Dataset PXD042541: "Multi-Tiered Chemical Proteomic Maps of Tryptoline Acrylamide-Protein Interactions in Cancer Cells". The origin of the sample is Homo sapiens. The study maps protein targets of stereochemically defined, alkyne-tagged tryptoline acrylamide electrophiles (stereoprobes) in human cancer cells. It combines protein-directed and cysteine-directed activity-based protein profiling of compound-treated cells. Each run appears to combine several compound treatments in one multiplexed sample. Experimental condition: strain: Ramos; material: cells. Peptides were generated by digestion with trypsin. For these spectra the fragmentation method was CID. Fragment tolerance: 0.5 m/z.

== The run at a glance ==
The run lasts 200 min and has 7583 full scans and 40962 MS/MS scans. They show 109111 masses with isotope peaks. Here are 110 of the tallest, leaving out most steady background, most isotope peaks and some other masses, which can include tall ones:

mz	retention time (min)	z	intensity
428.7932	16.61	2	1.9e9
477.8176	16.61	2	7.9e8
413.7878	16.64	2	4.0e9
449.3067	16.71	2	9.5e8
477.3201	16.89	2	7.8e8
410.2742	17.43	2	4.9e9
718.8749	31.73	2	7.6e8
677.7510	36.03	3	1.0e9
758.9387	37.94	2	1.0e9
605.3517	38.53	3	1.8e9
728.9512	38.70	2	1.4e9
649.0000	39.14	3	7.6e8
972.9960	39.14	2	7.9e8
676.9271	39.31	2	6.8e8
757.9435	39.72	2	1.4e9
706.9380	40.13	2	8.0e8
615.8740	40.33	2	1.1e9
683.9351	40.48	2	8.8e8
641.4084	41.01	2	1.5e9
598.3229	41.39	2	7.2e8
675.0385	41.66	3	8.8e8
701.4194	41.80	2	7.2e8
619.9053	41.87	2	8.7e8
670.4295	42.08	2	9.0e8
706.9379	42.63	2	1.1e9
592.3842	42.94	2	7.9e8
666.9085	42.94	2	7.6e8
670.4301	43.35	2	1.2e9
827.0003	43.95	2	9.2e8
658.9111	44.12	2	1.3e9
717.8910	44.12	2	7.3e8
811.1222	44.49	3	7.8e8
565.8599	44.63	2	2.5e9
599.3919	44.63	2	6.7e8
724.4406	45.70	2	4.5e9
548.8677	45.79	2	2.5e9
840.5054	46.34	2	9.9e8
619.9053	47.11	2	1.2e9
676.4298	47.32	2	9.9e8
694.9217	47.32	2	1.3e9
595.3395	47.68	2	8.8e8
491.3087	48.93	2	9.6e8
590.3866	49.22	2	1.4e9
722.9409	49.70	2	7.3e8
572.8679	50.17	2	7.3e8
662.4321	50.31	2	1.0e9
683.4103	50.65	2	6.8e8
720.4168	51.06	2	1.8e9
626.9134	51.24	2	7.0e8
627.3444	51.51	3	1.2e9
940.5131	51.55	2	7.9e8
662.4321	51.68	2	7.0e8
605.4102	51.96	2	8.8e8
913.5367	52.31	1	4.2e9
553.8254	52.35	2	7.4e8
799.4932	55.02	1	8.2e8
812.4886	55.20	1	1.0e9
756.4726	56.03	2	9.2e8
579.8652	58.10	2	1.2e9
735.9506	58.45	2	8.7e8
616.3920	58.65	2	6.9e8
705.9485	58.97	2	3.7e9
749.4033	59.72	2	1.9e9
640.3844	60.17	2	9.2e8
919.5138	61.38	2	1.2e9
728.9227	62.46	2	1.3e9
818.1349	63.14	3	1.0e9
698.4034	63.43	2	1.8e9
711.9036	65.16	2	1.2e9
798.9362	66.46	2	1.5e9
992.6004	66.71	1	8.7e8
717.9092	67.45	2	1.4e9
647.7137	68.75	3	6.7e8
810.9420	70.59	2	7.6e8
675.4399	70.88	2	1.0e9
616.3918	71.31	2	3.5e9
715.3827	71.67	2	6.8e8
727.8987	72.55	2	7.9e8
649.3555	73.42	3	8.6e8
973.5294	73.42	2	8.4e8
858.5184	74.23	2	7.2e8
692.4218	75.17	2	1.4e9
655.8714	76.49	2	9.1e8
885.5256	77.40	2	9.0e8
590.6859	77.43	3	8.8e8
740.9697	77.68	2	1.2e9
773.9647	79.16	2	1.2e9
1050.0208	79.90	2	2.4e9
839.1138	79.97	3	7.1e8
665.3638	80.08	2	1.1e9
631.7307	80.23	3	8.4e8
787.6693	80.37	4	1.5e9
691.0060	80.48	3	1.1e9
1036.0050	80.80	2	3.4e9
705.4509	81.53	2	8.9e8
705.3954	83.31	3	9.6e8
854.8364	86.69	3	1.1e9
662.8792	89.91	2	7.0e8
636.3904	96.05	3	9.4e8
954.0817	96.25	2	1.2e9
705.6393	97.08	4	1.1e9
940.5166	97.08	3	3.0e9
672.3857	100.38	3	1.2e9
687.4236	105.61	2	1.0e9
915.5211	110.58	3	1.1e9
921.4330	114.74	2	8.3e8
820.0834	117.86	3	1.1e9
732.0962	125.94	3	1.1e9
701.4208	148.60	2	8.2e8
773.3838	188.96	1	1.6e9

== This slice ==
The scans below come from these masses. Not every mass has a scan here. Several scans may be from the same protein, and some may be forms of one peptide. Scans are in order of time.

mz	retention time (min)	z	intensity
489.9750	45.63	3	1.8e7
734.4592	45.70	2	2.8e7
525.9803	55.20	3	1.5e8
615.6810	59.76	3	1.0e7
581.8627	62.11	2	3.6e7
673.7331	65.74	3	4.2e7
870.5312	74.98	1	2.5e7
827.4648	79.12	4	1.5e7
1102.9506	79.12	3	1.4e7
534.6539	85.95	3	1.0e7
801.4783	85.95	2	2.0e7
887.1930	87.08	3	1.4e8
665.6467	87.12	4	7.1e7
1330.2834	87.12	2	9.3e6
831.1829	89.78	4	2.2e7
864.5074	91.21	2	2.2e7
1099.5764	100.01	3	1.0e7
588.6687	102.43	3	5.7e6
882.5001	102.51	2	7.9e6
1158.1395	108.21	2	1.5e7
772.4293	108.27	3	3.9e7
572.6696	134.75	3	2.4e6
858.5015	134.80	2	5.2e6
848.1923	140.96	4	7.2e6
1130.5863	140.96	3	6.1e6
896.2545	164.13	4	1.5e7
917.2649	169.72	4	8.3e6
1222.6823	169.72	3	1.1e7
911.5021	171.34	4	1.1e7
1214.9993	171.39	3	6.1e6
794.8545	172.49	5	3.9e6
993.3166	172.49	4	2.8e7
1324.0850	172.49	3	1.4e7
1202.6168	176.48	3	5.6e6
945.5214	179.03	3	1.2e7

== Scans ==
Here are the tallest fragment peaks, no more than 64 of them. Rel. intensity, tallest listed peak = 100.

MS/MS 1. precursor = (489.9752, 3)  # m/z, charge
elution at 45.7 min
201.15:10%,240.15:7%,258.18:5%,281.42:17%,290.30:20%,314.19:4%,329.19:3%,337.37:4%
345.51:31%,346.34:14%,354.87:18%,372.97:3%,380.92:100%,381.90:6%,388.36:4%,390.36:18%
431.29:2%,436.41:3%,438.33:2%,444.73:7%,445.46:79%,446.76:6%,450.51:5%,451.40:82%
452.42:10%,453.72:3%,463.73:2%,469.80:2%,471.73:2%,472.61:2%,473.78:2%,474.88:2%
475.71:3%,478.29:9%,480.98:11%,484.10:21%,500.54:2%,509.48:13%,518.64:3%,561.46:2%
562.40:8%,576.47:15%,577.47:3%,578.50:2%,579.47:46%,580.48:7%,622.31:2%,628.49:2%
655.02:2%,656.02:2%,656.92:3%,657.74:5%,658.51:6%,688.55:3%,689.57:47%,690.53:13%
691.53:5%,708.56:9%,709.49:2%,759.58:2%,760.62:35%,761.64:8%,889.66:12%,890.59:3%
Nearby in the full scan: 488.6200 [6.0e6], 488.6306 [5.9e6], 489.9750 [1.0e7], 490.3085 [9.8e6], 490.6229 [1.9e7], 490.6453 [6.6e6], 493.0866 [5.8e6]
Leading candidate: [TMTpro]-SLALAEQK[TMTpro] - very strong
Source protein: TRAF3-interacting JNK-activating modulator (TRAF3IP3, Q9Y228)
Ion assignments: 451.40 is y1; 579.47 is y2; 290.30 is y2 2+; 708.56 is y3; 354.87 is y3 2+; 390.36 is y4 2+; 576.47 is b3; 689.57 is b4; 345.51 is b4 2+; 760.62 is b5; 380.92 is b5 2+; 889.66 is b6; 445.46 is b6 2+; 509.48 is b7 2+; 562.40 is y2-NH3; 436.41 is b6-H2O 2+; 484.10 is precursor-H2O 3+; 452.42 is y1 13C; 577.47 is b3 13C; 580.48 is y2 13C; 709.49 is y3 13C; 761.64 is b5 13C; 890.59 is b6 13C

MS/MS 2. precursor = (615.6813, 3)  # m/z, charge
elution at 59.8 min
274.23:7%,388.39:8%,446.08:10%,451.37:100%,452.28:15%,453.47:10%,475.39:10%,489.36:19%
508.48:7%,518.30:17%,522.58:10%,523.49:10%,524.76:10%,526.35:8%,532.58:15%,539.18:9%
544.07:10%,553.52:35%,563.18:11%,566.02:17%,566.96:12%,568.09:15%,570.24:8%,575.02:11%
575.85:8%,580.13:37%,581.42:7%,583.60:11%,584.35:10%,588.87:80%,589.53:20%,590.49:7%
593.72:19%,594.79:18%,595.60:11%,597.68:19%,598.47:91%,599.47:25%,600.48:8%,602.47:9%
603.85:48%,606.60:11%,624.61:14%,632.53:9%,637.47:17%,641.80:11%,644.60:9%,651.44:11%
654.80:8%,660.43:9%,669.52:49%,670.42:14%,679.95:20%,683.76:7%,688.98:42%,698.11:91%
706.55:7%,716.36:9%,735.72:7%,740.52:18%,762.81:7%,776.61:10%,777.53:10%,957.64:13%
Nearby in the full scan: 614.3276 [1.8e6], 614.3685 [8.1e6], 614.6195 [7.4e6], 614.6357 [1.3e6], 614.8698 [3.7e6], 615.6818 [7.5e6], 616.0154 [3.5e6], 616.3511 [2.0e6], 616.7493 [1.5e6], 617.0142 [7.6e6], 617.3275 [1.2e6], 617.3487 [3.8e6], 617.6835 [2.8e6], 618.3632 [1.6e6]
Leading candidate: ETHSALGPALQAAFK[TMTpro] - very strong
Source protein: Protein transport protein Sec24B (SEC24B, O95487)
Ion assignments: 451.37 is y1; 598.47 is y2; 669.52 is y3; 740.52 is y4; 603.85 is y9 2+; 660.43 is y10 2+; 526.35 is b5; 489.36 is b10 2+; 553.52 is b11 2+; 588.87 is b12 2+; 624.61 is b13 2+; 698.11 is b14 2+; 581.42 is y2-NH3; 688.98 is b14-H2O 2+; 452.28 is y1 13C; 599.47 is y2 13C; 670.42 is y3 13C

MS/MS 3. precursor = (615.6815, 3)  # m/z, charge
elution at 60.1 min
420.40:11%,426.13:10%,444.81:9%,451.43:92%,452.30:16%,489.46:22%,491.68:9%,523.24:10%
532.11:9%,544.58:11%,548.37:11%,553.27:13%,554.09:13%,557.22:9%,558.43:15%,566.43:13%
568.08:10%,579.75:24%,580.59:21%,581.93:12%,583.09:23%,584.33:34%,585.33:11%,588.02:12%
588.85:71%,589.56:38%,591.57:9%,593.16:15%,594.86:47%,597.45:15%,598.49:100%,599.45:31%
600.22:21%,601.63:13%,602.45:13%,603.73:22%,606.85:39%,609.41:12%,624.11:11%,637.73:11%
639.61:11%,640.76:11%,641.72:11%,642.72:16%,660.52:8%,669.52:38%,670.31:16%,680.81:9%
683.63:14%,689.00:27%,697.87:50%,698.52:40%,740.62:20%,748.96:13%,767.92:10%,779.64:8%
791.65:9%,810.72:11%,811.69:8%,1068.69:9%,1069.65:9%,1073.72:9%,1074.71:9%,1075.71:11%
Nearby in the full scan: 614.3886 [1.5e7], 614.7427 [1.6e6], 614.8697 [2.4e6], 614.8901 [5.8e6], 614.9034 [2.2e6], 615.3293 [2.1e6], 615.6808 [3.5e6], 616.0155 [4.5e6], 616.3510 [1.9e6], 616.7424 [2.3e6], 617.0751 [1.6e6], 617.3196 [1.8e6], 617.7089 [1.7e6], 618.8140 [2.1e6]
The same precursor as scan 2 and at about the same time. Shared peaks include that scan's b11 2+, b12 2+, b14 2+, y1, y2, y3, y4 and y10 2+.
Leading candidate: ETHSALGPALQAAFK[TMTpro] - very strong
Source protein: Protein transport protein Sec24B (SEC24B, O95487)
Ion assignments: 451.43 is y1; 598.49 is y2; 669.52 is y3; 740.62 is y4; 660.52 is y10 2+; 489.46 is b10 2+; 553.27 is b11 2+; 588.85 is b12 2+; 697.87 is b14 2+; 452.30 is y1 13C; 599.45 is y2 13C

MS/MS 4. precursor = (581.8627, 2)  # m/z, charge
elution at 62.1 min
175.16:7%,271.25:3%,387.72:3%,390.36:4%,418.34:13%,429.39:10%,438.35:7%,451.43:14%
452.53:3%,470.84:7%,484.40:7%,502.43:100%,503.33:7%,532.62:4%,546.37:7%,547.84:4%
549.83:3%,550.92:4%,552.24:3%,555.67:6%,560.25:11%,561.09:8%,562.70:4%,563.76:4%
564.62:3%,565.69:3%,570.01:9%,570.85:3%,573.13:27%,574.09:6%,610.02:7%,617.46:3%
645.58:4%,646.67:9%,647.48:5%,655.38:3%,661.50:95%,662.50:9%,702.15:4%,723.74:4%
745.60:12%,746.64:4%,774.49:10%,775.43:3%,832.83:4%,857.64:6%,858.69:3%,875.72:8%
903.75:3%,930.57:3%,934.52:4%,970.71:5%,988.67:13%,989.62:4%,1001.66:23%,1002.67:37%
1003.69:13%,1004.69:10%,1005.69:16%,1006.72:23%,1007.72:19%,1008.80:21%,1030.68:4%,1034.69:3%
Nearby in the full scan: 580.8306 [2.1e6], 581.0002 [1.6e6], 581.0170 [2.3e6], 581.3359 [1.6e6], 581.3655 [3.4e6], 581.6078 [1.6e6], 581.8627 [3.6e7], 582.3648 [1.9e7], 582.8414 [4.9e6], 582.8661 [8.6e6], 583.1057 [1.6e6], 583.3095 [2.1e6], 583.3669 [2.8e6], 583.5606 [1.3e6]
Leading candidate: [TMTpro]-LQDLTLR - very strong
Source protein: Hypoxia up-regulated protein 1 (HYOU1, Q9Y4L1) (or a close relative)
Ion assignments: 175.16 is y1; 502.43 is y4; 617.46 is y5; 745.60 is y6; 418.34 is b1; 546.37 is b2; 661.50 is b3; 774.49 is b4; 875.72 is b5; 988.67 is b6; 271.25 is y2-NH3; 484.40 is y4-H2O; 857.64 is b5-H2O; 970.71 is b6-H2O; 390.36 is a1; 573.13 is precursor-H2O 2+; 503.33 is y4 13C; 662.50 is b3 13C; 775.43 is b4 13C; 989.62 is b6 13C

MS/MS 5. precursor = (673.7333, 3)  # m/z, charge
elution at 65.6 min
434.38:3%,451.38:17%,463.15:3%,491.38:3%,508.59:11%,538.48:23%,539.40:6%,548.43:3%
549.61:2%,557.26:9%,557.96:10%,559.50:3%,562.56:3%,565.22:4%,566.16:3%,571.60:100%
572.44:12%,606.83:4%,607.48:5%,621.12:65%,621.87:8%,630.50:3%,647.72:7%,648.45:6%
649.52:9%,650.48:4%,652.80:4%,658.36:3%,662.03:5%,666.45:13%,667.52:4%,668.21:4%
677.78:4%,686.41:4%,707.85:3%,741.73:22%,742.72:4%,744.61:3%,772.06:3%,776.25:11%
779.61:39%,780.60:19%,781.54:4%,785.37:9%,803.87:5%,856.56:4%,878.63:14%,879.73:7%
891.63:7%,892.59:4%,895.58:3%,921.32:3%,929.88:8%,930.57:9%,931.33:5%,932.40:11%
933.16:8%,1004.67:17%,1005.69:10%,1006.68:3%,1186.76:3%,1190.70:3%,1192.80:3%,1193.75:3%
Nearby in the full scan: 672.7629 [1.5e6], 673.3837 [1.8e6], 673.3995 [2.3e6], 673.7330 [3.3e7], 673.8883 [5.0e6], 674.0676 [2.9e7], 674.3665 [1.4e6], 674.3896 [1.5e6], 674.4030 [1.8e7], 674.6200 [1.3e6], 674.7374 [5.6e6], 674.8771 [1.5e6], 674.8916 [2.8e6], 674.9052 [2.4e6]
Leading candidate: [TMTpro]-ELESQLHVLQSK[TMTpro] - very strong
Source protein: TRAF3-interacting JNK-activating modulator (TRAF3IP3, Q9Y228)
Ion assignments: 451.38 is y1; 538.48 is y2; 666.45 is y3; 779.61 is y4; 878.63 is y5; 508.59 is y6 2+; 891.63 is b5; 1004.67 is b6; 571.60 is b7 2+; 621.12 is b8 2+; 741.73 is b10 2+; 785.37 is b11 2+; 649.52 is y3-NH3; 776.25 is b11-H2O 2+; 539.40 is y2 13C; 650.48 is y3-NH3 13C; 667.52 is y3 13C; 780.60 is y4 13C; 879.73 is y5 13C; 892.59 is b5 13C; 1005.69 is b6 13C

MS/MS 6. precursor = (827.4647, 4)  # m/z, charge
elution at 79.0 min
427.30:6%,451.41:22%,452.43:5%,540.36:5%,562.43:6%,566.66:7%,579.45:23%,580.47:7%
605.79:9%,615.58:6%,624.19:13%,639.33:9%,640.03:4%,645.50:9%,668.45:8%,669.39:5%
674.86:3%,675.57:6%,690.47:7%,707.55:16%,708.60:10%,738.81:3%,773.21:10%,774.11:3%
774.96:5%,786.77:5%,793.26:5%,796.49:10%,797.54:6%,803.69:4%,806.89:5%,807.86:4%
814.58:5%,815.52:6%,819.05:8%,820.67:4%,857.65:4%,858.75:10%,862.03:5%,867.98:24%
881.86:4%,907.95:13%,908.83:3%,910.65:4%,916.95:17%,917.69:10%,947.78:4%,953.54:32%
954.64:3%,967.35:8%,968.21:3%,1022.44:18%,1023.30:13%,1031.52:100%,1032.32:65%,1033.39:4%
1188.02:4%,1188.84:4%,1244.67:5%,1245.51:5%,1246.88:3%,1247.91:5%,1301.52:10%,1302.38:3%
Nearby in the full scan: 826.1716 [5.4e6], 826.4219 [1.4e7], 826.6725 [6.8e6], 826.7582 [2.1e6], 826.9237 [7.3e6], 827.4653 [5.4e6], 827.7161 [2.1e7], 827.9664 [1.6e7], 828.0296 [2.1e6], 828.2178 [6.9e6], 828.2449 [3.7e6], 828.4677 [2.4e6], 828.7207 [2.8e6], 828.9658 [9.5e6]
Leading candidate: [TMTpro]-TPPTANHPVEPVTSVTQPSELLQQK[TMTpro] - very strong
Source protein: Protein transport protein Sec24B (SEC24B, O95487)
Ion assignments: 451.41 is y1; 579.45 is y2; 707.55 is y3; 820.67 is y4; 1246.88 is y8; 624.19 is y8 2+; 773.21 is b12 2+; 916.95 is b15 2+; 967.35 is b16 2+; 1031.52 is b17 2+; 562.43 is y2-NH3; 690.47 is y3-NH3; 907.95 is b15-H2O 2+ or b15-NH3 2+; 452.43 is y1 13C; 580.47 is y2 13C

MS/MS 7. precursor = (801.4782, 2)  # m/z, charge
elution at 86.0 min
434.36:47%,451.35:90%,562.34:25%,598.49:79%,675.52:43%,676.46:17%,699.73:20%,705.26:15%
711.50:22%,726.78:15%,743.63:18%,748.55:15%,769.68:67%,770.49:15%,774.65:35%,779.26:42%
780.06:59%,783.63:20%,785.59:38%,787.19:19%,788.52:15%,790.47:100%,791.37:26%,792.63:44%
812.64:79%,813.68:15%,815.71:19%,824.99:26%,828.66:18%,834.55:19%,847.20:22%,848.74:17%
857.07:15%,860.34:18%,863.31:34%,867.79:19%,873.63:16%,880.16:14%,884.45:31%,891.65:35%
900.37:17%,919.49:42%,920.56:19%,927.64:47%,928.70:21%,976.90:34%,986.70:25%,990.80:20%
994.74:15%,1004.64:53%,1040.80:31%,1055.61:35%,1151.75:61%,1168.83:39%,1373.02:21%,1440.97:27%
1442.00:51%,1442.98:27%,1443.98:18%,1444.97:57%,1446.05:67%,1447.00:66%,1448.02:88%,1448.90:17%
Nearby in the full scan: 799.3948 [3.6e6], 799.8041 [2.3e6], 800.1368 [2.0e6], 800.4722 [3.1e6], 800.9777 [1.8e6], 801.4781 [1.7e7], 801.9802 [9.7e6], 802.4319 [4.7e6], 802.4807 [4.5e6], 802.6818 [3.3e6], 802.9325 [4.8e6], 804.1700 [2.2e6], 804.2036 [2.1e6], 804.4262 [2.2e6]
Leading candidate: [TMTpro]-EQIDTLFK[TMTpro] - very strong
Source protein: CCAAT/enhancer-binding protein zeta (CEBPZ, Q03701)
Ion assignments: 451.35 is y1; 598.49 is y2; 711.50 is y3; 812.64 is y4; 927.64 is y5; 1040.80 is y6; 1168.83 is y7; 434.36 is b1; 562.34 is b2; 675.52 is b3; 790.47 is b4; 891.65 is b5; 1004.64 is b6; 1151.75 is b7; 873.63 is b5-H2O; 986.70 is b6-H2O; 792.63 is precursor-H2O 2+; 676.46 is b3 13C; 791.37 is b4 13C; 813.68 is y4 13C; 928.70 is y5 13C

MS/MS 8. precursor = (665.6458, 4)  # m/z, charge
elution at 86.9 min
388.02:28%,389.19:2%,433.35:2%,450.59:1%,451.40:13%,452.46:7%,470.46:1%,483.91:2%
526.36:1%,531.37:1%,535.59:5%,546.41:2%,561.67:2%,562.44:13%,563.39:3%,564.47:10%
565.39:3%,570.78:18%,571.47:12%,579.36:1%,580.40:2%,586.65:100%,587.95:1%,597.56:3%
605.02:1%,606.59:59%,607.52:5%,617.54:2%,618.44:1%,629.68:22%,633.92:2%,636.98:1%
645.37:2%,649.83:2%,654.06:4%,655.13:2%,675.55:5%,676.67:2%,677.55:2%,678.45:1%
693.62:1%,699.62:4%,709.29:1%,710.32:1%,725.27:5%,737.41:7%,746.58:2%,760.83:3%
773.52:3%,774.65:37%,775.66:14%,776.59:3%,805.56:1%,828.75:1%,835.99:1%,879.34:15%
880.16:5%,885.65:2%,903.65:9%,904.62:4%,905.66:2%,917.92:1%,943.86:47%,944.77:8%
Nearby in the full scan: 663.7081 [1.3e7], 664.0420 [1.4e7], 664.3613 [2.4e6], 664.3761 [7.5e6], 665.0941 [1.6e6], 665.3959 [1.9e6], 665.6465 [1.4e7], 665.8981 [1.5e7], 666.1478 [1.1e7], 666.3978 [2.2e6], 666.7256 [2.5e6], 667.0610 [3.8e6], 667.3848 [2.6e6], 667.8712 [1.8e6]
Leading candidate: [TMTpro]-QFSSADEAALK[TMTpro]EPIIK[TMTpro] - very strong
Source protein: Methylcrotonoyl-CoA carboxylase beta chain, mitochondrial (MCCC2, Q9HCC0)
Ion assignments: 451.40 is y1; 564.47 is y2; 774.65 is y4; 388.02 is y4 2+; 903.65 is y5; 725.27 is y7 2+; 760.83 is y8 2+; 580.40 is b2; 570.78 is b8 2+; 606.59 is b9 2+; 879.34 is b11 2+; 943.86 is b12 2+; 565.39 is y2 13C; 775.66 is y4 13C; 904.62 is y5 13C

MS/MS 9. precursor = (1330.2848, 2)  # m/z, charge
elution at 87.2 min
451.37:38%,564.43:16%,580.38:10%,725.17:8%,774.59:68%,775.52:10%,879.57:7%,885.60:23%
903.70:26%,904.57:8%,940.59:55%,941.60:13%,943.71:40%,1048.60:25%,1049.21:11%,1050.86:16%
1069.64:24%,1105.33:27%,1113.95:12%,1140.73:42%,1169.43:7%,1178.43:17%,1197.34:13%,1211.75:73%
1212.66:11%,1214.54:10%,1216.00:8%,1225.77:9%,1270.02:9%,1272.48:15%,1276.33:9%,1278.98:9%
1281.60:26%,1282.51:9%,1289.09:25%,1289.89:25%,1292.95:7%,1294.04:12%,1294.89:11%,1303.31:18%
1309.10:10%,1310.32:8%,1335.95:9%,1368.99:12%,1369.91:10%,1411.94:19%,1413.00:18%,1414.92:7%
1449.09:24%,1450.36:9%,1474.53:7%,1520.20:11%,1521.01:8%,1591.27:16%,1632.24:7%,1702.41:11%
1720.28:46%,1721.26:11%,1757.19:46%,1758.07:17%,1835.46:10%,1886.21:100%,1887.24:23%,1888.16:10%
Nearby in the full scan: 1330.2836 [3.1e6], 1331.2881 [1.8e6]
The same neutral mass as scan 8, in a different charge state and at about the same time. The peaks in common include scan 8's b2, b12 2+, y1, y2, y4 and y5.
Leading candidate: [TMTpro]-QFSSADEAALK[TMTpro]EPIIK[TMTpro] - very strong
Source protein: Methylcrotonoyl-CoA carboxylase beta chain, mitochondrial (MCCC2, Q9HCC0)
Ion assignments: 451.37 is y1; 564.43 is y2; 774.59 is y4; 903.70 is y5; 1335.95 is y6; 1449.09 is y7; 1520.20 is y8; 1591.27 is y9; 1720.28 is y10; 1835.46 is y11; 580.38 is b2; 940.59 is b6; 1069.64 is b7; 1140.73 is b8; 1211.75 is b9; 1757.19 is b11; 1886.21 is b12; 943.71 is b12 2+; 885.60 is y5-H2O; 1105.33 is b15 2+ or y15-H2O 2+; 775.52 is y4 13C; 904.57 is y5 13C; 941.60 is b6 13C; 1212.66 is b9 13C; 1521.01 is y8 13C; 1721.26 is y10 13C; 1758.07 is b11 13C; 1887.24 is b12 13C

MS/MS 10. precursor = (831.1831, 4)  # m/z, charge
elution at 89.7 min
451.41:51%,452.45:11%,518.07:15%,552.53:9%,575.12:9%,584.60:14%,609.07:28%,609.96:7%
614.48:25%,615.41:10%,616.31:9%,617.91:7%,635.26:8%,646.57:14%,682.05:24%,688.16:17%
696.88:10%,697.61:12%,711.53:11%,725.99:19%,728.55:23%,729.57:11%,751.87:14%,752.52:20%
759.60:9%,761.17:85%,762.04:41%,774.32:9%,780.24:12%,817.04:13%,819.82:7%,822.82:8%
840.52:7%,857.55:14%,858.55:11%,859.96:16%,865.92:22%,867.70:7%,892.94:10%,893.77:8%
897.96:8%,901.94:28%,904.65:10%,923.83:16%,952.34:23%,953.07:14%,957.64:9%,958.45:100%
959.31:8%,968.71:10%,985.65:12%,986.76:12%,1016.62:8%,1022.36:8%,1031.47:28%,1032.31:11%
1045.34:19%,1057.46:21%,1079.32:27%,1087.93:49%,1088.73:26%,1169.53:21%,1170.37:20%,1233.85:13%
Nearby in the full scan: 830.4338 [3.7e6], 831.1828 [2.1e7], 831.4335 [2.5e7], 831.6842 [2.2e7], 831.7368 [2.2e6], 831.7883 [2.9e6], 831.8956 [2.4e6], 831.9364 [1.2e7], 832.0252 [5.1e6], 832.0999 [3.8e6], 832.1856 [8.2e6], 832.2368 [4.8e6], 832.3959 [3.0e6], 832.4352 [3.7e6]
Leading candidate: [TMTpro]-YHGDSVASLGTQPDLGSALYQENYK[TMTpro] - very strong
Source protein: Methylcrotonoyl-CoA carboxylase beta chain, mitochondrial (MCCC2, Q9HCC0)
Ion assignments: 451.41 is y1; 614.48 is y2; 728.55 is y3; 857.55 is y4; 985.65 is y5; 518.07 is b7 2+; 617.91 is b9 2+; 646.57 is b10 2+; 696.88 is b11 2+; 761.17 is b12 2+; 923.83 is b15 2+; 1031.47 is b18 2+; 1087.93 is b19 2+; 1169.53 is b20 2+; 840.52 is y4-NH3; 952.34 is b16 2+ or y24 3+; 452.45 is y1 13C; 615.41 is y2 13C; 729.57 is y3 13C

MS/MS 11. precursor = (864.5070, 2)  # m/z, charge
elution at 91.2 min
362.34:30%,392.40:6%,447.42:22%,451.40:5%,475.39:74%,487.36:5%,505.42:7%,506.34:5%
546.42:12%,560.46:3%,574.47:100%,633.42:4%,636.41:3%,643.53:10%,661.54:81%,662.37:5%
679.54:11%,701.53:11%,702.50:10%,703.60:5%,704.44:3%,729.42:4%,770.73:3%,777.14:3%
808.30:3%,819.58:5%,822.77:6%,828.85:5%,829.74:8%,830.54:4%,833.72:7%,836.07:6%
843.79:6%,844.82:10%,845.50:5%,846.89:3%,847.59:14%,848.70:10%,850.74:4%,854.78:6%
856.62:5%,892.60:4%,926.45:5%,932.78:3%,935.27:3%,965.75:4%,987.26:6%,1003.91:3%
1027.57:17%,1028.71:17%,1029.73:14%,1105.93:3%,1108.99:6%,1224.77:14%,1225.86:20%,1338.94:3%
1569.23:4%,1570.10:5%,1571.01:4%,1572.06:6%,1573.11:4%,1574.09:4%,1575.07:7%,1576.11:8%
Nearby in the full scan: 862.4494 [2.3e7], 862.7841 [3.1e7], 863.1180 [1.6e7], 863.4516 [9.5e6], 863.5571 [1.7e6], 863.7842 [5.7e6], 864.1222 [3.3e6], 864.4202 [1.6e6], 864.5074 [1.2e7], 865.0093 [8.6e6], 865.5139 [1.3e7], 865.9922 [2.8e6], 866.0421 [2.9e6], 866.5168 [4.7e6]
Leading candidate: [TMTpro]-SLPVPGALEQVASR - very weak
Source protein: Isoform 3 of Protein Wiz (WIZ, O95785-3) (or a close relative), if the peptide is right
Ion assignments: 560.46 is y5; 1027.57 is y10; 392.40 is b1; 505.42 is b2; 701.53 is b4; 926.45 is b7; 487.36 is b2-H2O; 574.47 is a3

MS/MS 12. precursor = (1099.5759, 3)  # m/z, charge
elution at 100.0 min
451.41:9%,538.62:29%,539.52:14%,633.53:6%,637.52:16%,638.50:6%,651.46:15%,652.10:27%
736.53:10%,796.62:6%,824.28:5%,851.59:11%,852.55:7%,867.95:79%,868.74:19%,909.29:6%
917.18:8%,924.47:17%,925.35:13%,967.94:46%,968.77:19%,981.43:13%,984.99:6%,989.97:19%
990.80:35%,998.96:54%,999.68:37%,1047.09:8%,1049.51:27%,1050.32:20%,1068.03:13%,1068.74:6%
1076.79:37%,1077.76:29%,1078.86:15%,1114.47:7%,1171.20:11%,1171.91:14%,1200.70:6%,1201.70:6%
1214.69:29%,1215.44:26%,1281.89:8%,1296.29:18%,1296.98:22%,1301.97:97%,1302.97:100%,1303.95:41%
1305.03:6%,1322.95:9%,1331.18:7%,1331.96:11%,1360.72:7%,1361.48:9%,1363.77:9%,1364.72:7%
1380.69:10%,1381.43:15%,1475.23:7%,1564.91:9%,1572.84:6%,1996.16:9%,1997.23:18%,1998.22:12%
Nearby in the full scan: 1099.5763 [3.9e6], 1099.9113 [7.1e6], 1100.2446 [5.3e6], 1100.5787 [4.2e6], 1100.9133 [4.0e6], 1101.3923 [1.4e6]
Leading candidate: WYDLEYSNEYSLK[TMTpro]PQPQDVVSK[TMTpro] - very strong
Source protein: CCAAT/enhancer-binding protein zeta (CEBPZ, Q03701)
Ion assignments: 451.41 is y1; 538.62 is y2; 637.52 is y3; 736.53 is y4; 851.59 is y5; 1076.79 is y7; 1301.97 is y9; 651.46 is y9 2+; 867.95 is y10 2+; 924.47 is y11 2+; 967.94 is y12 2+; 1049.51 is y13 2+; 1360.72 is y18 2+; 1200.70 is b9; 1363.77 is b10; 1996.16 is b13; 998.96 is b13 2+; 1047.09 is b14 2+; 638.50 is y3 13C; 1077.76 is y7 13C; 1364.72 is b10 13C

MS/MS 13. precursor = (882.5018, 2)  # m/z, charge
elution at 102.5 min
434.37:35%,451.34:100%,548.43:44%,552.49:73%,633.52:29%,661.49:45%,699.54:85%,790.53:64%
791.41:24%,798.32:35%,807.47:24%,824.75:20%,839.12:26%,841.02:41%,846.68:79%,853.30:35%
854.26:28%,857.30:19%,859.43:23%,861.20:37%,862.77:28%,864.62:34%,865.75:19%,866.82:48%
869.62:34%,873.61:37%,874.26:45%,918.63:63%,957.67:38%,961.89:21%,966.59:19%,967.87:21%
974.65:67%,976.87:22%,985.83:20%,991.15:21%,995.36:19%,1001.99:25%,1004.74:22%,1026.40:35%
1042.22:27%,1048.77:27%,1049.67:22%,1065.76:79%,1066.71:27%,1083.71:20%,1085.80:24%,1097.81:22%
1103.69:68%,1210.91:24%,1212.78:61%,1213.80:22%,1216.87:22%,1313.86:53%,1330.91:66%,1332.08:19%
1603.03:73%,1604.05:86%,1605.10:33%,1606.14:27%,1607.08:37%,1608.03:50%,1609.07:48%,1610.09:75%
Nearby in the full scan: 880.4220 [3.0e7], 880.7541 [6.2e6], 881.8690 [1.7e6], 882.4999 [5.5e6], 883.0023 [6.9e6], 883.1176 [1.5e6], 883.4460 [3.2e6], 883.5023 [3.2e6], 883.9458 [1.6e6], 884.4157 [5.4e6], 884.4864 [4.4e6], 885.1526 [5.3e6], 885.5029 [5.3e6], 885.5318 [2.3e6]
Leading candidate: [TMTpro]-ENIEQFFTK[TMTpro] - very strong
Source protein: Leucine-rich repeat protein 1 (LRR1, Q96L50)
Ion assignments: 451.34 is y1; 552.49 is y2; 699.54 is y3; 846.68 is y4; 974.65 is y5; 1103.69 is y6; 1216.87 is y7; 1330.91 is y8; 434.37 is b1; 548.43 is b2; 661.49 is b3; 790.53 is b4; 918.63 is b5; 1065.76 is b6; 1212.78 is b7; 1313.86 is b8; 1085.80 is y6-H2O; 633.52 is a3; 873.61 is precursor-H2O 2+; 791.41 is b4 13C; 1066.71 is b6 13C; 1213.80 is b7 13C; 1332.08 is y8 13C

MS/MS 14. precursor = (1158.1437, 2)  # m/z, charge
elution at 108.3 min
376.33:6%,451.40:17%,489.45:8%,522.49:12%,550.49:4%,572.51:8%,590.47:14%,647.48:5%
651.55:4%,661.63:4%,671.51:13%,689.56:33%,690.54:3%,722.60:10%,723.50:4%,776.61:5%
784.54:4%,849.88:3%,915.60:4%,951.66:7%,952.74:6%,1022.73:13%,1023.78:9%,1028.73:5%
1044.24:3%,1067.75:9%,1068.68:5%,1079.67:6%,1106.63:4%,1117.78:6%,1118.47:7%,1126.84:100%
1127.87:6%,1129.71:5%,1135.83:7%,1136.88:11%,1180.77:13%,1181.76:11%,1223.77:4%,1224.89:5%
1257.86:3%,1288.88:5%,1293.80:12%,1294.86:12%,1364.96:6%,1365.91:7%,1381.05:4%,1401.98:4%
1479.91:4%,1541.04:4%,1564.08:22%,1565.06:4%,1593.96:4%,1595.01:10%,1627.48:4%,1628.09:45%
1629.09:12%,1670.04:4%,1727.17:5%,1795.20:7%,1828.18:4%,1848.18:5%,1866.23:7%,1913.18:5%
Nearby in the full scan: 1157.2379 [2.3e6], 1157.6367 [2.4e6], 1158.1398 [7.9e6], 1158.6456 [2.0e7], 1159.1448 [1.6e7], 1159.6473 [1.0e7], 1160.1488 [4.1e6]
Leading candidate: [TMTpro]-VSGVEC[Carbamidomethyl]MIIANDATVK[TMTpro] - very strong
Source protein: Methylcrotonoyl-CoA carboxylase beta chain, mitochondrial (MCCC2, Q9HCC0)
Ion assignments: 451.40 is y1; 550.49 is y2; 651.55 is y3; 722.60 is y4; 951.66 is y6; 1022.73 is y7; 1135.83 is y8; 647.48 is b4; 776.61 is b5; 1067.75 is b7; 1180.77 is b8; 1293.80 is b9; 1364.96 is b10; 1593.96 is b12; 1117.78 is y8-H2O; 1848.18 is b15-NH3; 376.33 is a1; 723.50 is y4 13C; 1023.78 is y7 13C; 1068.68 is b7 13C; 1181.76 is b8 13C; 1365.91 is b10 13C

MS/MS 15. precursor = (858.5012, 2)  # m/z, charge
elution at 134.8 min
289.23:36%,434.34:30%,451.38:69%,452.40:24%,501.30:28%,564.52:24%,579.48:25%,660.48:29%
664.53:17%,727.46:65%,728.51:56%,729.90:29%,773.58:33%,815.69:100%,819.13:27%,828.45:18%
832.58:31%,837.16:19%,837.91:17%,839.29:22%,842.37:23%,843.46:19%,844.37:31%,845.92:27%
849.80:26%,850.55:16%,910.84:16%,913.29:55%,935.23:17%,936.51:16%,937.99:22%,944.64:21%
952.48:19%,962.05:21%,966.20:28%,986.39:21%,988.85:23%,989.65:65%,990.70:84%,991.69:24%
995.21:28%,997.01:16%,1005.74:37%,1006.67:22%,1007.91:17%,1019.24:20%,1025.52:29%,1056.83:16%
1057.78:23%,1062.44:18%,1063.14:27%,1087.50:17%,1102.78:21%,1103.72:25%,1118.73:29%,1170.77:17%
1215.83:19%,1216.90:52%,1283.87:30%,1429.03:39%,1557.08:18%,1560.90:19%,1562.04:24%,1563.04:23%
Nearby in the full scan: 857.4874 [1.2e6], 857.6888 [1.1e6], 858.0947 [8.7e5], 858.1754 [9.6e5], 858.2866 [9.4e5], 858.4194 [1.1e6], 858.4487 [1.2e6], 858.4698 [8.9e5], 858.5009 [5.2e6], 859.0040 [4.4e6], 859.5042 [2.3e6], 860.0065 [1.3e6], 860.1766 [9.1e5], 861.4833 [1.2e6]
Leading candidate: [TMTpro]-ELLITDLLPDNR - very strong
Source protein: CCAAT/enhancer-binding protein zeta (CEBPZ, Q03701)
Ion assignments: 289.23 is y2; 501.30 is y4; 727.46 is y6; 842.37 is y7; 434.34 is b1; 660.48 is b3; 773.58 is b4; 989.65 is b6; 1102.78 is b7; 1215.83 is b8; 849.80 is precursor-H2O 2+

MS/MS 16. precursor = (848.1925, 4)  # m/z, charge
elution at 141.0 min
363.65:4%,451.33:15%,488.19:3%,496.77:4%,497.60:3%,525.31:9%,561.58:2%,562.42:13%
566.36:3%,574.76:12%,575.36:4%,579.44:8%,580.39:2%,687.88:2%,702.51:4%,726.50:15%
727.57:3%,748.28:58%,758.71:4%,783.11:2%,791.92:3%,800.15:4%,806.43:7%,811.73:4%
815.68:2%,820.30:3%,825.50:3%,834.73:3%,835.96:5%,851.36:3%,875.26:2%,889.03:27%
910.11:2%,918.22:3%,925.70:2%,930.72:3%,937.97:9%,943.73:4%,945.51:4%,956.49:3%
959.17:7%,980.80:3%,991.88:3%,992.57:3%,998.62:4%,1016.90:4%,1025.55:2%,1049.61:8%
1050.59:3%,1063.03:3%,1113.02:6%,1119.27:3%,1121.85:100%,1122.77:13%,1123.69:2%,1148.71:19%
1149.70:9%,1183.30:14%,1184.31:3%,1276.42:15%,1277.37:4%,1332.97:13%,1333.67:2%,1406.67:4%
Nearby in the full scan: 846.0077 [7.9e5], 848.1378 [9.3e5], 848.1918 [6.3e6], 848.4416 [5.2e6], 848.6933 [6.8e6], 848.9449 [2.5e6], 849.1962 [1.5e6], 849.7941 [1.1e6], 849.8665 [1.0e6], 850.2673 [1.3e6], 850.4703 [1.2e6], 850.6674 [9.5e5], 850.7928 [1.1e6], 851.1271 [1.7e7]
Leading candidate: [TMTpro]-EQPFGEGVPLDGDDPEHIQWIFQK[TMTpro] - very strong
Source protein: NEDD8-activating enzyme E1 catalytic subunit (UBA3, Q8TBC4)
Ion assignments: 451.33 is y1; 579.44 is y2; 726.50 is y3; 702.51 is y8 2+; 930.72 is y12 2+; 959.17 is y13 2+; 1121.85 is y16 2+; 748.28 is y16 3+; 562.42 is b2; 806.43 is b4; 992.57 is b6; 1049.61 is b7; 525.31 is b7 2+; 1148.71 is b8; 574.76 is b8 2+; 1119.27 is b18 2+; 1183.30 is b19 2+; 1276.42 is b20 2+; 1332.97 is b21 2+; 580.39 is y2 13C; 727.57 is y3 13C; 1050.59 is b7 13C; 1149.70 is b8 13C

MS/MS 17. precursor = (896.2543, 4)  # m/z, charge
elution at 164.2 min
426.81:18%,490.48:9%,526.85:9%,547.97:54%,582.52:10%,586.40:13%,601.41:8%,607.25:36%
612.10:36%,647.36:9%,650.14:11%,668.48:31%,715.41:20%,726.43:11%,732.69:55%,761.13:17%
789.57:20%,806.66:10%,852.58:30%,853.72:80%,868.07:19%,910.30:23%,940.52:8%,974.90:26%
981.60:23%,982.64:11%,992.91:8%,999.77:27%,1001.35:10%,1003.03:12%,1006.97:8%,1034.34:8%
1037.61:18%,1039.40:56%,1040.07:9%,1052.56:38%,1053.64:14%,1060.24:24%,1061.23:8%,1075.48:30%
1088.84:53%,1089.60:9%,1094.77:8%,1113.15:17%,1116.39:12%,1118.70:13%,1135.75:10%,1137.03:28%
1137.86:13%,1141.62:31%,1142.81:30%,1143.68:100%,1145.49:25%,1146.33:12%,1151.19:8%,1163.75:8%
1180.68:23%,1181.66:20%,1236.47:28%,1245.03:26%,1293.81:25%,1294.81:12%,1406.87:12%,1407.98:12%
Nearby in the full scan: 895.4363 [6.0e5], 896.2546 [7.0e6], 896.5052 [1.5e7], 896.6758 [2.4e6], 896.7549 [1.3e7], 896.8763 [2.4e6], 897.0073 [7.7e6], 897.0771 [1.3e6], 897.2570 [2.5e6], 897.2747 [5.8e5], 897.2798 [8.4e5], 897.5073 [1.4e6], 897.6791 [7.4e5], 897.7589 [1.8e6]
Leading candidate: [TMTpro]-K[TMTpro]LEDQLQGGQLEEVILQAEHELNLAR - very strong
Source protein: NADH dehydrogenase [ubiquinone] 1 alpha subcomplex subunit 5 (NDUFA5, Q16718)
Ion assignments: 586.40 is y5; 715.41 is y6; 852.58 is y7; 426.81 is y7 2+; 981.60 is y8; 1052.56 is y9; 526.85 is y9 2+; 1180.68 is y10; 1293.81 is y11; 1406.87 is y12; 1003.03 is y17 2+; 1060.24 is y19 2+; 1245.03 is y22 2+; 490.48 is b3 2+; 1094.77 is b4; 547.97 is b4 2+; 612.10 is b5 2+; 668.48 is b6 2+; 732.69 is b7 2+; 761.13 is b8 2+; 789.57 is b9 2+; 853.72 is b10 2+; 910.30 is b11 2+; 974.90 is b12 2+; 1039.40 is b13 2+; 1088.84 is b14 2+; 1145.49 is b15 2+; 1037.61 is b22 3+; 1163.75 is y10-NH3; 982.64 is y8 13C; 1053.64 is y9 13C; 1181.66 is y10 13C; 1294.81 is y11 13C; 1407.98 is y12 13C

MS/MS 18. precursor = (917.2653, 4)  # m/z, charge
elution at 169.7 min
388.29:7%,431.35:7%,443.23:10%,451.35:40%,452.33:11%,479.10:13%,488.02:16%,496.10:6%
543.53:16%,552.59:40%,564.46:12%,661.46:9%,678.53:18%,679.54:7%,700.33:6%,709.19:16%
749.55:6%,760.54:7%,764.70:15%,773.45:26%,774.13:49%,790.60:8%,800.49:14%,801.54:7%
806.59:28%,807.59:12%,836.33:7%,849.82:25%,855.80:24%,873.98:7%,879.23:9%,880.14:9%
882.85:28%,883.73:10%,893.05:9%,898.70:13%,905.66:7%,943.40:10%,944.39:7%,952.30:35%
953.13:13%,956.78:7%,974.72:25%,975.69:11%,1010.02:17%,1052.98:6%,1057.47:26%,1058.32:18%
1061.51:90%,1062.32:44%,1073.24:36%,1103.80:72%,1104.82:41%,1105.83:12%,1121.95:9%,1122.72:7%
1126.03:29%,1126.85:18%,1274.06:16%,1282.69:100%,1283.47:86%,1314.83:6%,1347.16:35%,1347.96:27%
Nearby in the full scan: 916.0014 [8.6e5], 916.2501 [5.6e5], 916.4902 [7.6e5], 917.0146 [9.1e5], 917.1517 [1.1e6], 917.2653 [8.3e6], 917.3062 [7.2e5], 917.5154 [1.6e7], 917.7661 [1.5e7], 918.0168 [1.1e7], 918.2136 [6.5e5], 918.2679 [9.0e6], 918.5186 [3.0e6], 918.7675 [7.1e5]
Leading candidate: K[TMTpro]LDVTIEPSEEPLFPADELYGIVGANLK[TMTpro] - strong; [TMTpro]-KLDVTIEPSEEPLFPADELYGIVGANLK[TMTpro] - very weak
The peaks do not settle the modification site.
Source protein: Methylcrotonoyl-CoA carboxylase beta chain, mitochondrial (MCCC2, Q9HCC0)
Ion assignments (top candidate): 451.35 is y1; 564.46 is y2; 678.53 is y3; 749.55 is y4; 806.59 is y5; 905.66 is y6; 882.85 is y14 2+; 1061.51 is y17 2+; 1126.03 is y18 2+; 1347.16 is y22 2+; 661.46 is b3; 760.54 is b4; 431.35 is b5 2+; 974.72 is b6; 488.02 is b6 2+; 1103.80 is b7; 552.59 is b7 2+; 709.19 is b10 2+; 773.45 is b11 2+; 952.30 is b14 2+; 956.78 is b6-H2O; 452.33 is y1 13C; 679.54 is y3 13C; 807.59 is y5 13C; 975.69 is b6 13C; 1104.82 is b7 13C

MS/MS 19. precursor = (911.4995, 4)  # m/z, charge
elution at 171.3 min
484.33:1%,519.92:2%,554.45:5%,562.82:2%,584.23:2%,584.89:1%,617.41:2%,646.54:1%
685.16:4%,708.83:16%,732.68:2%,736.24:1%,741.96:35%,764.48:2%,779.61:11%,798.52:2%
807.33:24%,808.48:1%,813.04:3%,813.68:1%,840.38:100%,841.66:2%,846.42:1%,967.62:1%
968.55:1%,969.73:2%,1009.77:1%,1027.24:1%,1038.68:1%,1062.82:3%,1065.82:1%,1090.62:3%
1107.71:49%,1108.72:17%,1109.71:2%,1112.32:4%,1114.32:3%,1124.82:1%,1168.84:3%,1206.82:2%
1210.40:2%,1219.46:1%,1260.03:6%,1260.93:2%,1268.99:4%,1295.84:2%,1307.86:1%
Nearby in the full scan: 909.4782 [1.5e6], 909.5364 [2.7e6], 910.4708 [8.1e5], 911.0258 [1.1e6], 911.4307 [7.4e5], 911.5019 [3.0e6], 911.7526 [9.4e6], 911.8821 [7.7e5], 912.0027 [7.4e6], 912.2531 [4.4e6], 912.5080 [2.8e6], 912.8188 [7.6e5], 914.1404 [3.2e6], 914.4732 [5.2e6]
Leading candidate: [TMTpro]-SLAEDFAEQPIK[TMTpro]DAVITVPVFFNQAER - strong
Source protein: Hypoxia up-regulated protein 1 (HYOU1, Q9Y4L1)
Ion assignments: 764.48 is y6; 1107.71 is y9; 554.45 is y9 2+; 519.92 is b7 2+; 969.73 is b12 2+; 1062.82 is b14 2+; 1112.32 is b15 2+; 1168.84 is b16 2+; 1268.99 is b18 2+; 1090.62 is y9-NH3; 1210.40 is b17-H2O 2+; 1260.03 is b18-H2O 2+; 1108.72 is y9 13C

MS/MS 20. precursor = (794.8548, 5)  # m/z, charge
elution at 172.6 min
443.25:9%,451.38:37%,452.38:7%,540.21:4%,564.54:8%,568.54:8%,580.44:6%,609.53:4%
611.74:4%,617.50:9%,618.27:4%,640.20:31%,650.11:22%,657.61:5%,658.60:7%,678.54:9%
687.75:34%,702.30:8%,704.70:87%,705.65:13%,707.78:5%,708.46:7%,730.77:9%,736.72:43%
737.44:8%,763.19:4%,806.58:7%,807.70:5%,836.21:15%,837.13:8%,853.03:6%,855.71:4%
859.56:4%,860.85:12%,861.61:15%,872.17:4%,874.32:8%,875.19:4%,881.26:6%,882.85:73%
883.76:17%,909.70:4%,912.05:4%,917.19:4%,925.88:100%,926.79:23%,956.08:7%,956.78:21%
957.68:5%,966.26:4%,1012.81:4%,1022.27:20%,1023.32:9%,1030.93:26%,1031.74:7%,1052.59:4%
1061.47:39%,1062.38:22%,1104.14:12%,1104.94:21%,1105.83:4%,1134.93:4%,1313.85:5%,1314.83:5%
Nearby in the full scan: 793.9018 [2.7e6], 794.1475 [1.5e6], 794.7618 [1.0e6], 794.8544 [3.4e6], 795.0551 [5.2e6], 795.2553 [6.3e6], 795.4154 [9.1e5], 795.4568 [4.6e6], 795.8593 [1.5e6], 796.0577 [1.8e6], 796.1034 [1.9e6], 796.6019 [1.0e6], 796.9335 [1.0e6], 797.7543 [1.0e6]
Against scan 18, this peptide measures about 304.21 Da heavier. The peaks in common include scan 18's y1, y2, y3, y5, y14 2+ and y17 2+. Moved by the same mass, divided by the ion's charge: that scan's b6 2+ to 640.20, b7 2+ to 704.70, b10 2+ to 860.85, b11 2+ to 925.88, b14 2+ to 1104.14.
Leading candidate: [TMTpro]-K[TMTpro]LDVTIEPSEEPLFPADELYGIVGANLK[TMTpro] - strong
Source protein: Methylcrotonoyl-CoA carboxylase beta chain, mitochondrial (MCCC2, Q9HCC0)
Ion assignments: 451.38 is y1; 564.54 is y2; 678.54 is y3; 806.58 is y5; 882.85 is y14 2+; 956.08 is y15 2+; 1012.81 is y16 2+; 1061.47 is y17 2+; 737.44 is b1; 640.20 is b6 2+; 704.70 is b7 2+; 860.85 is b10 2+; 925.88 is b11 2+; 1030.93 is b13 2+; 1104.14 is b14 2+; 452.38 is y1 13C

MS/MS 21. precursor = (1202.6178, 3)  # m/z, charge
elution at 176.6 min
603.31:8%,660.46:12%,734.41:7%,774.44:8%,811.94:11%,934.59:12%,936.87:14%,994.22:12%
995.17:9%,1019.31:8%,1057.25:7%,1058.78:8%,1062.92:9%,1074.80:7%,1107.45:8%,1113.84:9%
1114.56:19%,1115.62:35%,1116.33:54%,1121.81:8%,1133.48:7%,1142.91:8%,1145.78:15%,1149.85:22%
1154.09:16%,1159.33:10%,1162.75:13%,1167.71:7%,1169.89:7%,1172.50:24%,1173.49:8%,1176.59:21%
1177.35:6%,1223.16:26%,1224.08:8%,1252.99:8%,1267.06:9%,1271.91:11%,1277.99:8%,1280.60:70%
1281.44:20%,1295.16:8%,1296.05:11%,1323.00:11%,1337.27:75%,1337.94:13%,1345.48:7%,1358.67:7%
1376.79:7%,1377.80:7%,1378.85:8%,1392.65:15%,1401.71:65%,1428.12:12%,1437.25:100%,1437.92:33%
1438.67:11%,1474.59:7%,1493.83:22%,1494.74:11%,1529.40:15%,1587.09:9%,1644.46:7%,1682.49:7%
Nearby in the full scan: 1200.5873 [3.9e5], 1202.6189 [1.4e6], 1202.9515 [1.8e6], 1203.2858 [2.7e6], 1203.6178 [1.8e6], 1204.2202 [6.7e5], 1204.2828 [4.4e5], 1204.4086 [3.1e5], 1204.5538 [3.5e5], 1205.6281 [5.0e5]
Leading candidate: TAFDDAIAELDTLNEDSYK[TMTpro]DSTLIMQLLR - strong
Source protein: 14-3-3 protein gamma (YWHAG, P61981)
Ion assignments: 660.46 is y5; 1074.80 is y9; 811.94 is y11 2+; 936.87 is y13 2+; 994.22 is y14 2+; 1058.78 is y15 2+; 1115.62 is y16 2+; 1172.50 is y17 2+; 1280.60 is y19 2+; 1401.71 is y21 2+; 1437.25 is y22 2+; 734.41 is b7; 934.59 is b9; 1162.75 is b11; 1376.79 is b13; 1267.06 is b20 2+; 1428.12 is y22-H2O 2+; 603.31 is b6-H2O; 1358.67 is b13-H2O; 1377.80 is b13 13C

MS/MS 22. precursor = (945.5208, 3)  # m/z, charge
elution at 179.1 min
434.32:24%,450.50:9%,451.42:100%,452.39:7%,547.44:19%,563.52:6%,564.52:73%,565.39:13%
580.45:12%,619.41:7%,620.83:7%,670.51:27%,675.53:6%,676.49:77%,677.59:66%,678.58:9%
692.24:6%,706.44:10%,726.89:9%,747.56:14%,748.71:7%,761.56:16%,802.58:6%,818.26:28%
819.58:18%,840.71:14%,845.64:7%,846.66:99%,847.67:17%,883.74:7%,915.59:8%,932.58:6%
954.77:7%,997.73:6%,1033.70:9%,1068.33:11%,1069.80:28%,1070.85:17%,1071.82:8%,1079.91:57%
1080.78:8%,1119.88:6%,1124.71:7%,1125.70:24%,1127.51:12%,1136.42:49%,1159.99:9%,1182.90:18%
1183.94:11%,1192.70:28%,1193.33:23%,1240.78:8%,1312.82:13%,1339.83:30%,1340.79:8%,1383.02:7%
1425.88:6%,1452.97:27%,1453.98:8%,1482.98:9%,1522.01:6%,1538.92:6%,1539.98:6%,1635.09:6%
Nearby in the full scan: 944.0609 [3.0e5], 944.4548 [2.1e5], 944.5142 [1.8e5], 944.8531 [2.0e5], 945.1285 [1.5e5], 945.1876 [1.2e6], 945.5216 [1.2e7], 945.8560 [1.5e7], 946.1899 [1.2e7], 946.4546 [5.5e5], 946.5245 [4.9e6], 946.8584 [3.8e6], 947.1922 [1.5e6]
Leading candidate: [TMTpro]-ELEAVC[Trioxidation]QDVLSLLDNYLIK[TMTpro] - strong
Source protein: 14-3-3 protein gamma (YWHAG, P61981)
Ion assignments: 451.42 is y1; 564.52 is y2; 677.59 is y3; 840.71 is y4; 954.77 is y5; 1069.80 is y6; 1182.90 is y7; 1383.02 is y9; 692.24 is y9 2+; 434.32 is b1; 547.44 is b2; 676.49 is b3; 747.56 is b4; 846.66 is b5; 997.73 is b6; 1125.70 is b7; 563.52 is b7 2+; 1240.78 is b8; 1339.83 is b9; 670.51 is b9 2+; 1452.97 is b10; 726.89 is b10 2+; 883.74 is b13 2+; 1079.91 is b16 2+; 1136.42 is b17 2+; 761.56 is b11-H2O 2+; 818.26 is b12-H2O 2+; 452.39 is y1 13C; 565.39 is y2 13C; 678.58 is y3 13C; 847.67 is b5 13C; 1070.85 is y6 13C; 1183.94 is y7 13C; 1340.79 is b9 13C; 1453.98 is b10 13C

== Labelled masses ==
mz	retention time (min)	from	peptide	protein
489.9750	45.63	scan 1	[TMTpro]-SLALAEQK[TMTpro]	TRAF3IP3
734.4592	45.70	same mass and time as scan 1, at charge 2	[TMTpro]-SLALAEQK[TMTpro]	TRAF3IP3
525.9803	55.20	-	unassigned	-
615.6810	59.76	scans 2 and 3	ETHSALGPALQAAFK[TMTpro]	SEC24B
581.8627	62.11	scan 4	[TMTpro]-LQDLTLR	HYOU1 (or a close relative)
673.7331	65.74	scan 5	[TMTpro]-ELESQLHVLQSK[TMTpro]	TRAF3IP3
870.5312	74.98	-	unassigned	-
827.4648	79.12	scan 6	[TMTpro]-TPPTANHPVEPVTSVTQPSELLQQK[TMTpro]	SEC24B
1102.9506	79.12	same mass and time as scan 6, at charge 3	[TMTpro]-TPPTANHPVEPVTSVTQPSELLQQK[TMTpro]	SEC24B
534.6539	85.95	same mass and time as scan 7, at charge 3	[TMTpro]-EQIDTLFK[TMTpro]	CEBPZ
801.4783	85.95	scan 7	[TMTpro]-EQIDTLFK[TMTpro]	CEBPZ
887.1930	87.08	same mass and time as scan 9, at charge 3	[TMTpro]-QFSSADEAALK[TMTpro]EPIIK[TMTpro]	MCCC2
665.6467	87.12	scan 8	[TMTpro]-QFSSADEAALK[TMTpro]EPIIK[TMTpro]	MCCC2
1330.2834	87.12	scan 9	[TMTpro]-QFSSADEAALK[TMTpro]EPIIK[TMTpro]	MCCC2
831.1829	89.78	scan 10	[TMTpro]-YHGDSVASLGTQPDLGSALYQENYK[TMTpro]	MCCC2
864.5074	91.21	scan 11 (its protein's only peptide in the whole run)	[TMTpro]-SLPVPGALEQVASR (only a guess)	WIZ (or a close relative), if the peptide is right (rests on one peptide)
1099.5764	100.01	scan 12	WYDLEYSNEYSLK[TMTpro]PQPQDVVSK[TMTpro]	CEBPZ
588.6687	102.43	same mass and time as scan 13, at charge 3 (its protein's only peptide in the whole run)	[TMTpro]-ENIEQFFTK[TMTpro]	LRR1 (rests on one peptide)
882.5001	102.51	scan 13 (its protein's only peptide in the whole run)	[TMTpro]-ENIEQFFTK[TMTpro]	LRR1 (rests on one peptide)
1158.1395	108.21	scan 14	[TMTpro]-VSGVEC[Carbamidomethyl]MIIANDATVK[TMTpro]	MCCC2
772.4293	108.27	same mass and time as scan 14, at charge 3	[TMTpro]-VSGVEC[Carbamidomethyl]MIIANDATVK[TMTpro]	MCCC2
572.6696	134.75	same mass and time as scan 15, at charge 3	[TMTpro]-ELLITDLLPDNR	CEBPZ
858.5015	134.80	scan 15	[TMTpro]-ELLITDLLPDNR	CEBPZ
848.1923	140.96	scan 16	[TMTpro]-EQPFGEGVPLDGDDPEHIQWIFQK[TMTpro]	UBA3
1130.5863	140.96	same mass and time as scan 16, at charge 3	[TMTpro]-EQPFGEGVPLDGDDPEHIQWIFQK[TMTpro]	UBA3
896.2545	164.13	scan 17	[TMTpro]-K[TMTpro]LEDQLQGGQLEEVILQAEHELNLAR	NDUFA5
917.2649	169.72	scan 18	K[TMTpro]LDVTIEPSEEPLFPADELYGIVGANLK[TMTpro] (site uncertain)	MCCC2
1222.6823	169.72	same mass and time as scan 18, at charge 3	K[TMTpro]LDVTIEPSEEPLFPADELYGIVGANLK[TMTpro] (site uncertain)	MCCC2
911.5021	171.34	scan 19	[TMTpro]-SLAEDFAEQPIK[TMTpro]DAVITVPVFFNQAER	HYOU1
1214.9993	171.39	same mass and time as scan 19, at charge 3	[TMTpro]-SLAEDFAEQPIK[TMTpro]DAVITVPVFFNQAER	HYOU1
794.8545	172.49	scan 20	[TMTpro]-K[TMTpro]LDVTIEPSEEPLFPADELYGIVGANLK[TMTpro]	MCCC2
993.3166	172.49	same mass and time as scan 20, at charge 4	[TMTpro]-K[TMTpro]LDVTIEPSEEPLFPADELYGIVGANLK[TMTpro]	MCCC2
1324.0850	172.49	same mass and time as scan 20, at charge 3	[TMTpro]-K[TMTpro]LDVTIEPSEEPLFPADELYGIVGANLK[TMTpro]	MCCC2
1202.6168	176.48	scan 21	TAFDDAIAELDTLNEDSYK[TMTpro]DSTLIMQLLR	YWHAG
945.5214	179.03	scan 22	[TMTpro]-ELEAVC[Trioxidation]QDVLSLLDNYLIK[TMTpro]	YWHAG

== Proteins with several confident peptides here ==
- Scans 1 and 5: 2 peptides of TRAF3-interacting JNK-activating modulator (TRAF3IP3, Q9Y228). These scans cover residues 307-314 and 338-349 of its 551 residues.
- Scans 2, 3 and 6: 2 peptides of Protein transport protein Sec24B (SEC24B, O95487). These scans cover residues 329-353 and 785-799 of its 1268 residues.
- Scans 4 and 19: 2 peptides of Hypoxia up-regulated protein 1 (HYOU1, Q9Y4L1). These scans cover residues 159-185 and 723-729 of its 999 residues. 1 of the peptides could also come from a close relative.
- Scans 7, 12 and 15: 3 peptides of CCAAT/enhancer-binding protein zeta (CEBPZ, Q03701). These scans cover residues 183-204, 291-302 and 506-513 of its 1054 residues.
- Scans 8, 9, 10, 14, 18 and 20: 4 peptides of Methylcrotonoyl-CoA carboxylase beta chain, mitochondrial (MCCC2, Q9HCC0). These scans cover residues 23-47, 126-141, 299-326 and 496-511 of its 563 residues.
- Scans 21 and 22: 2 peptides of 14-3-3 protein gamma (YWHAG, P61981). These scans cover residues 92-110 and 199-227 of its 247 residues.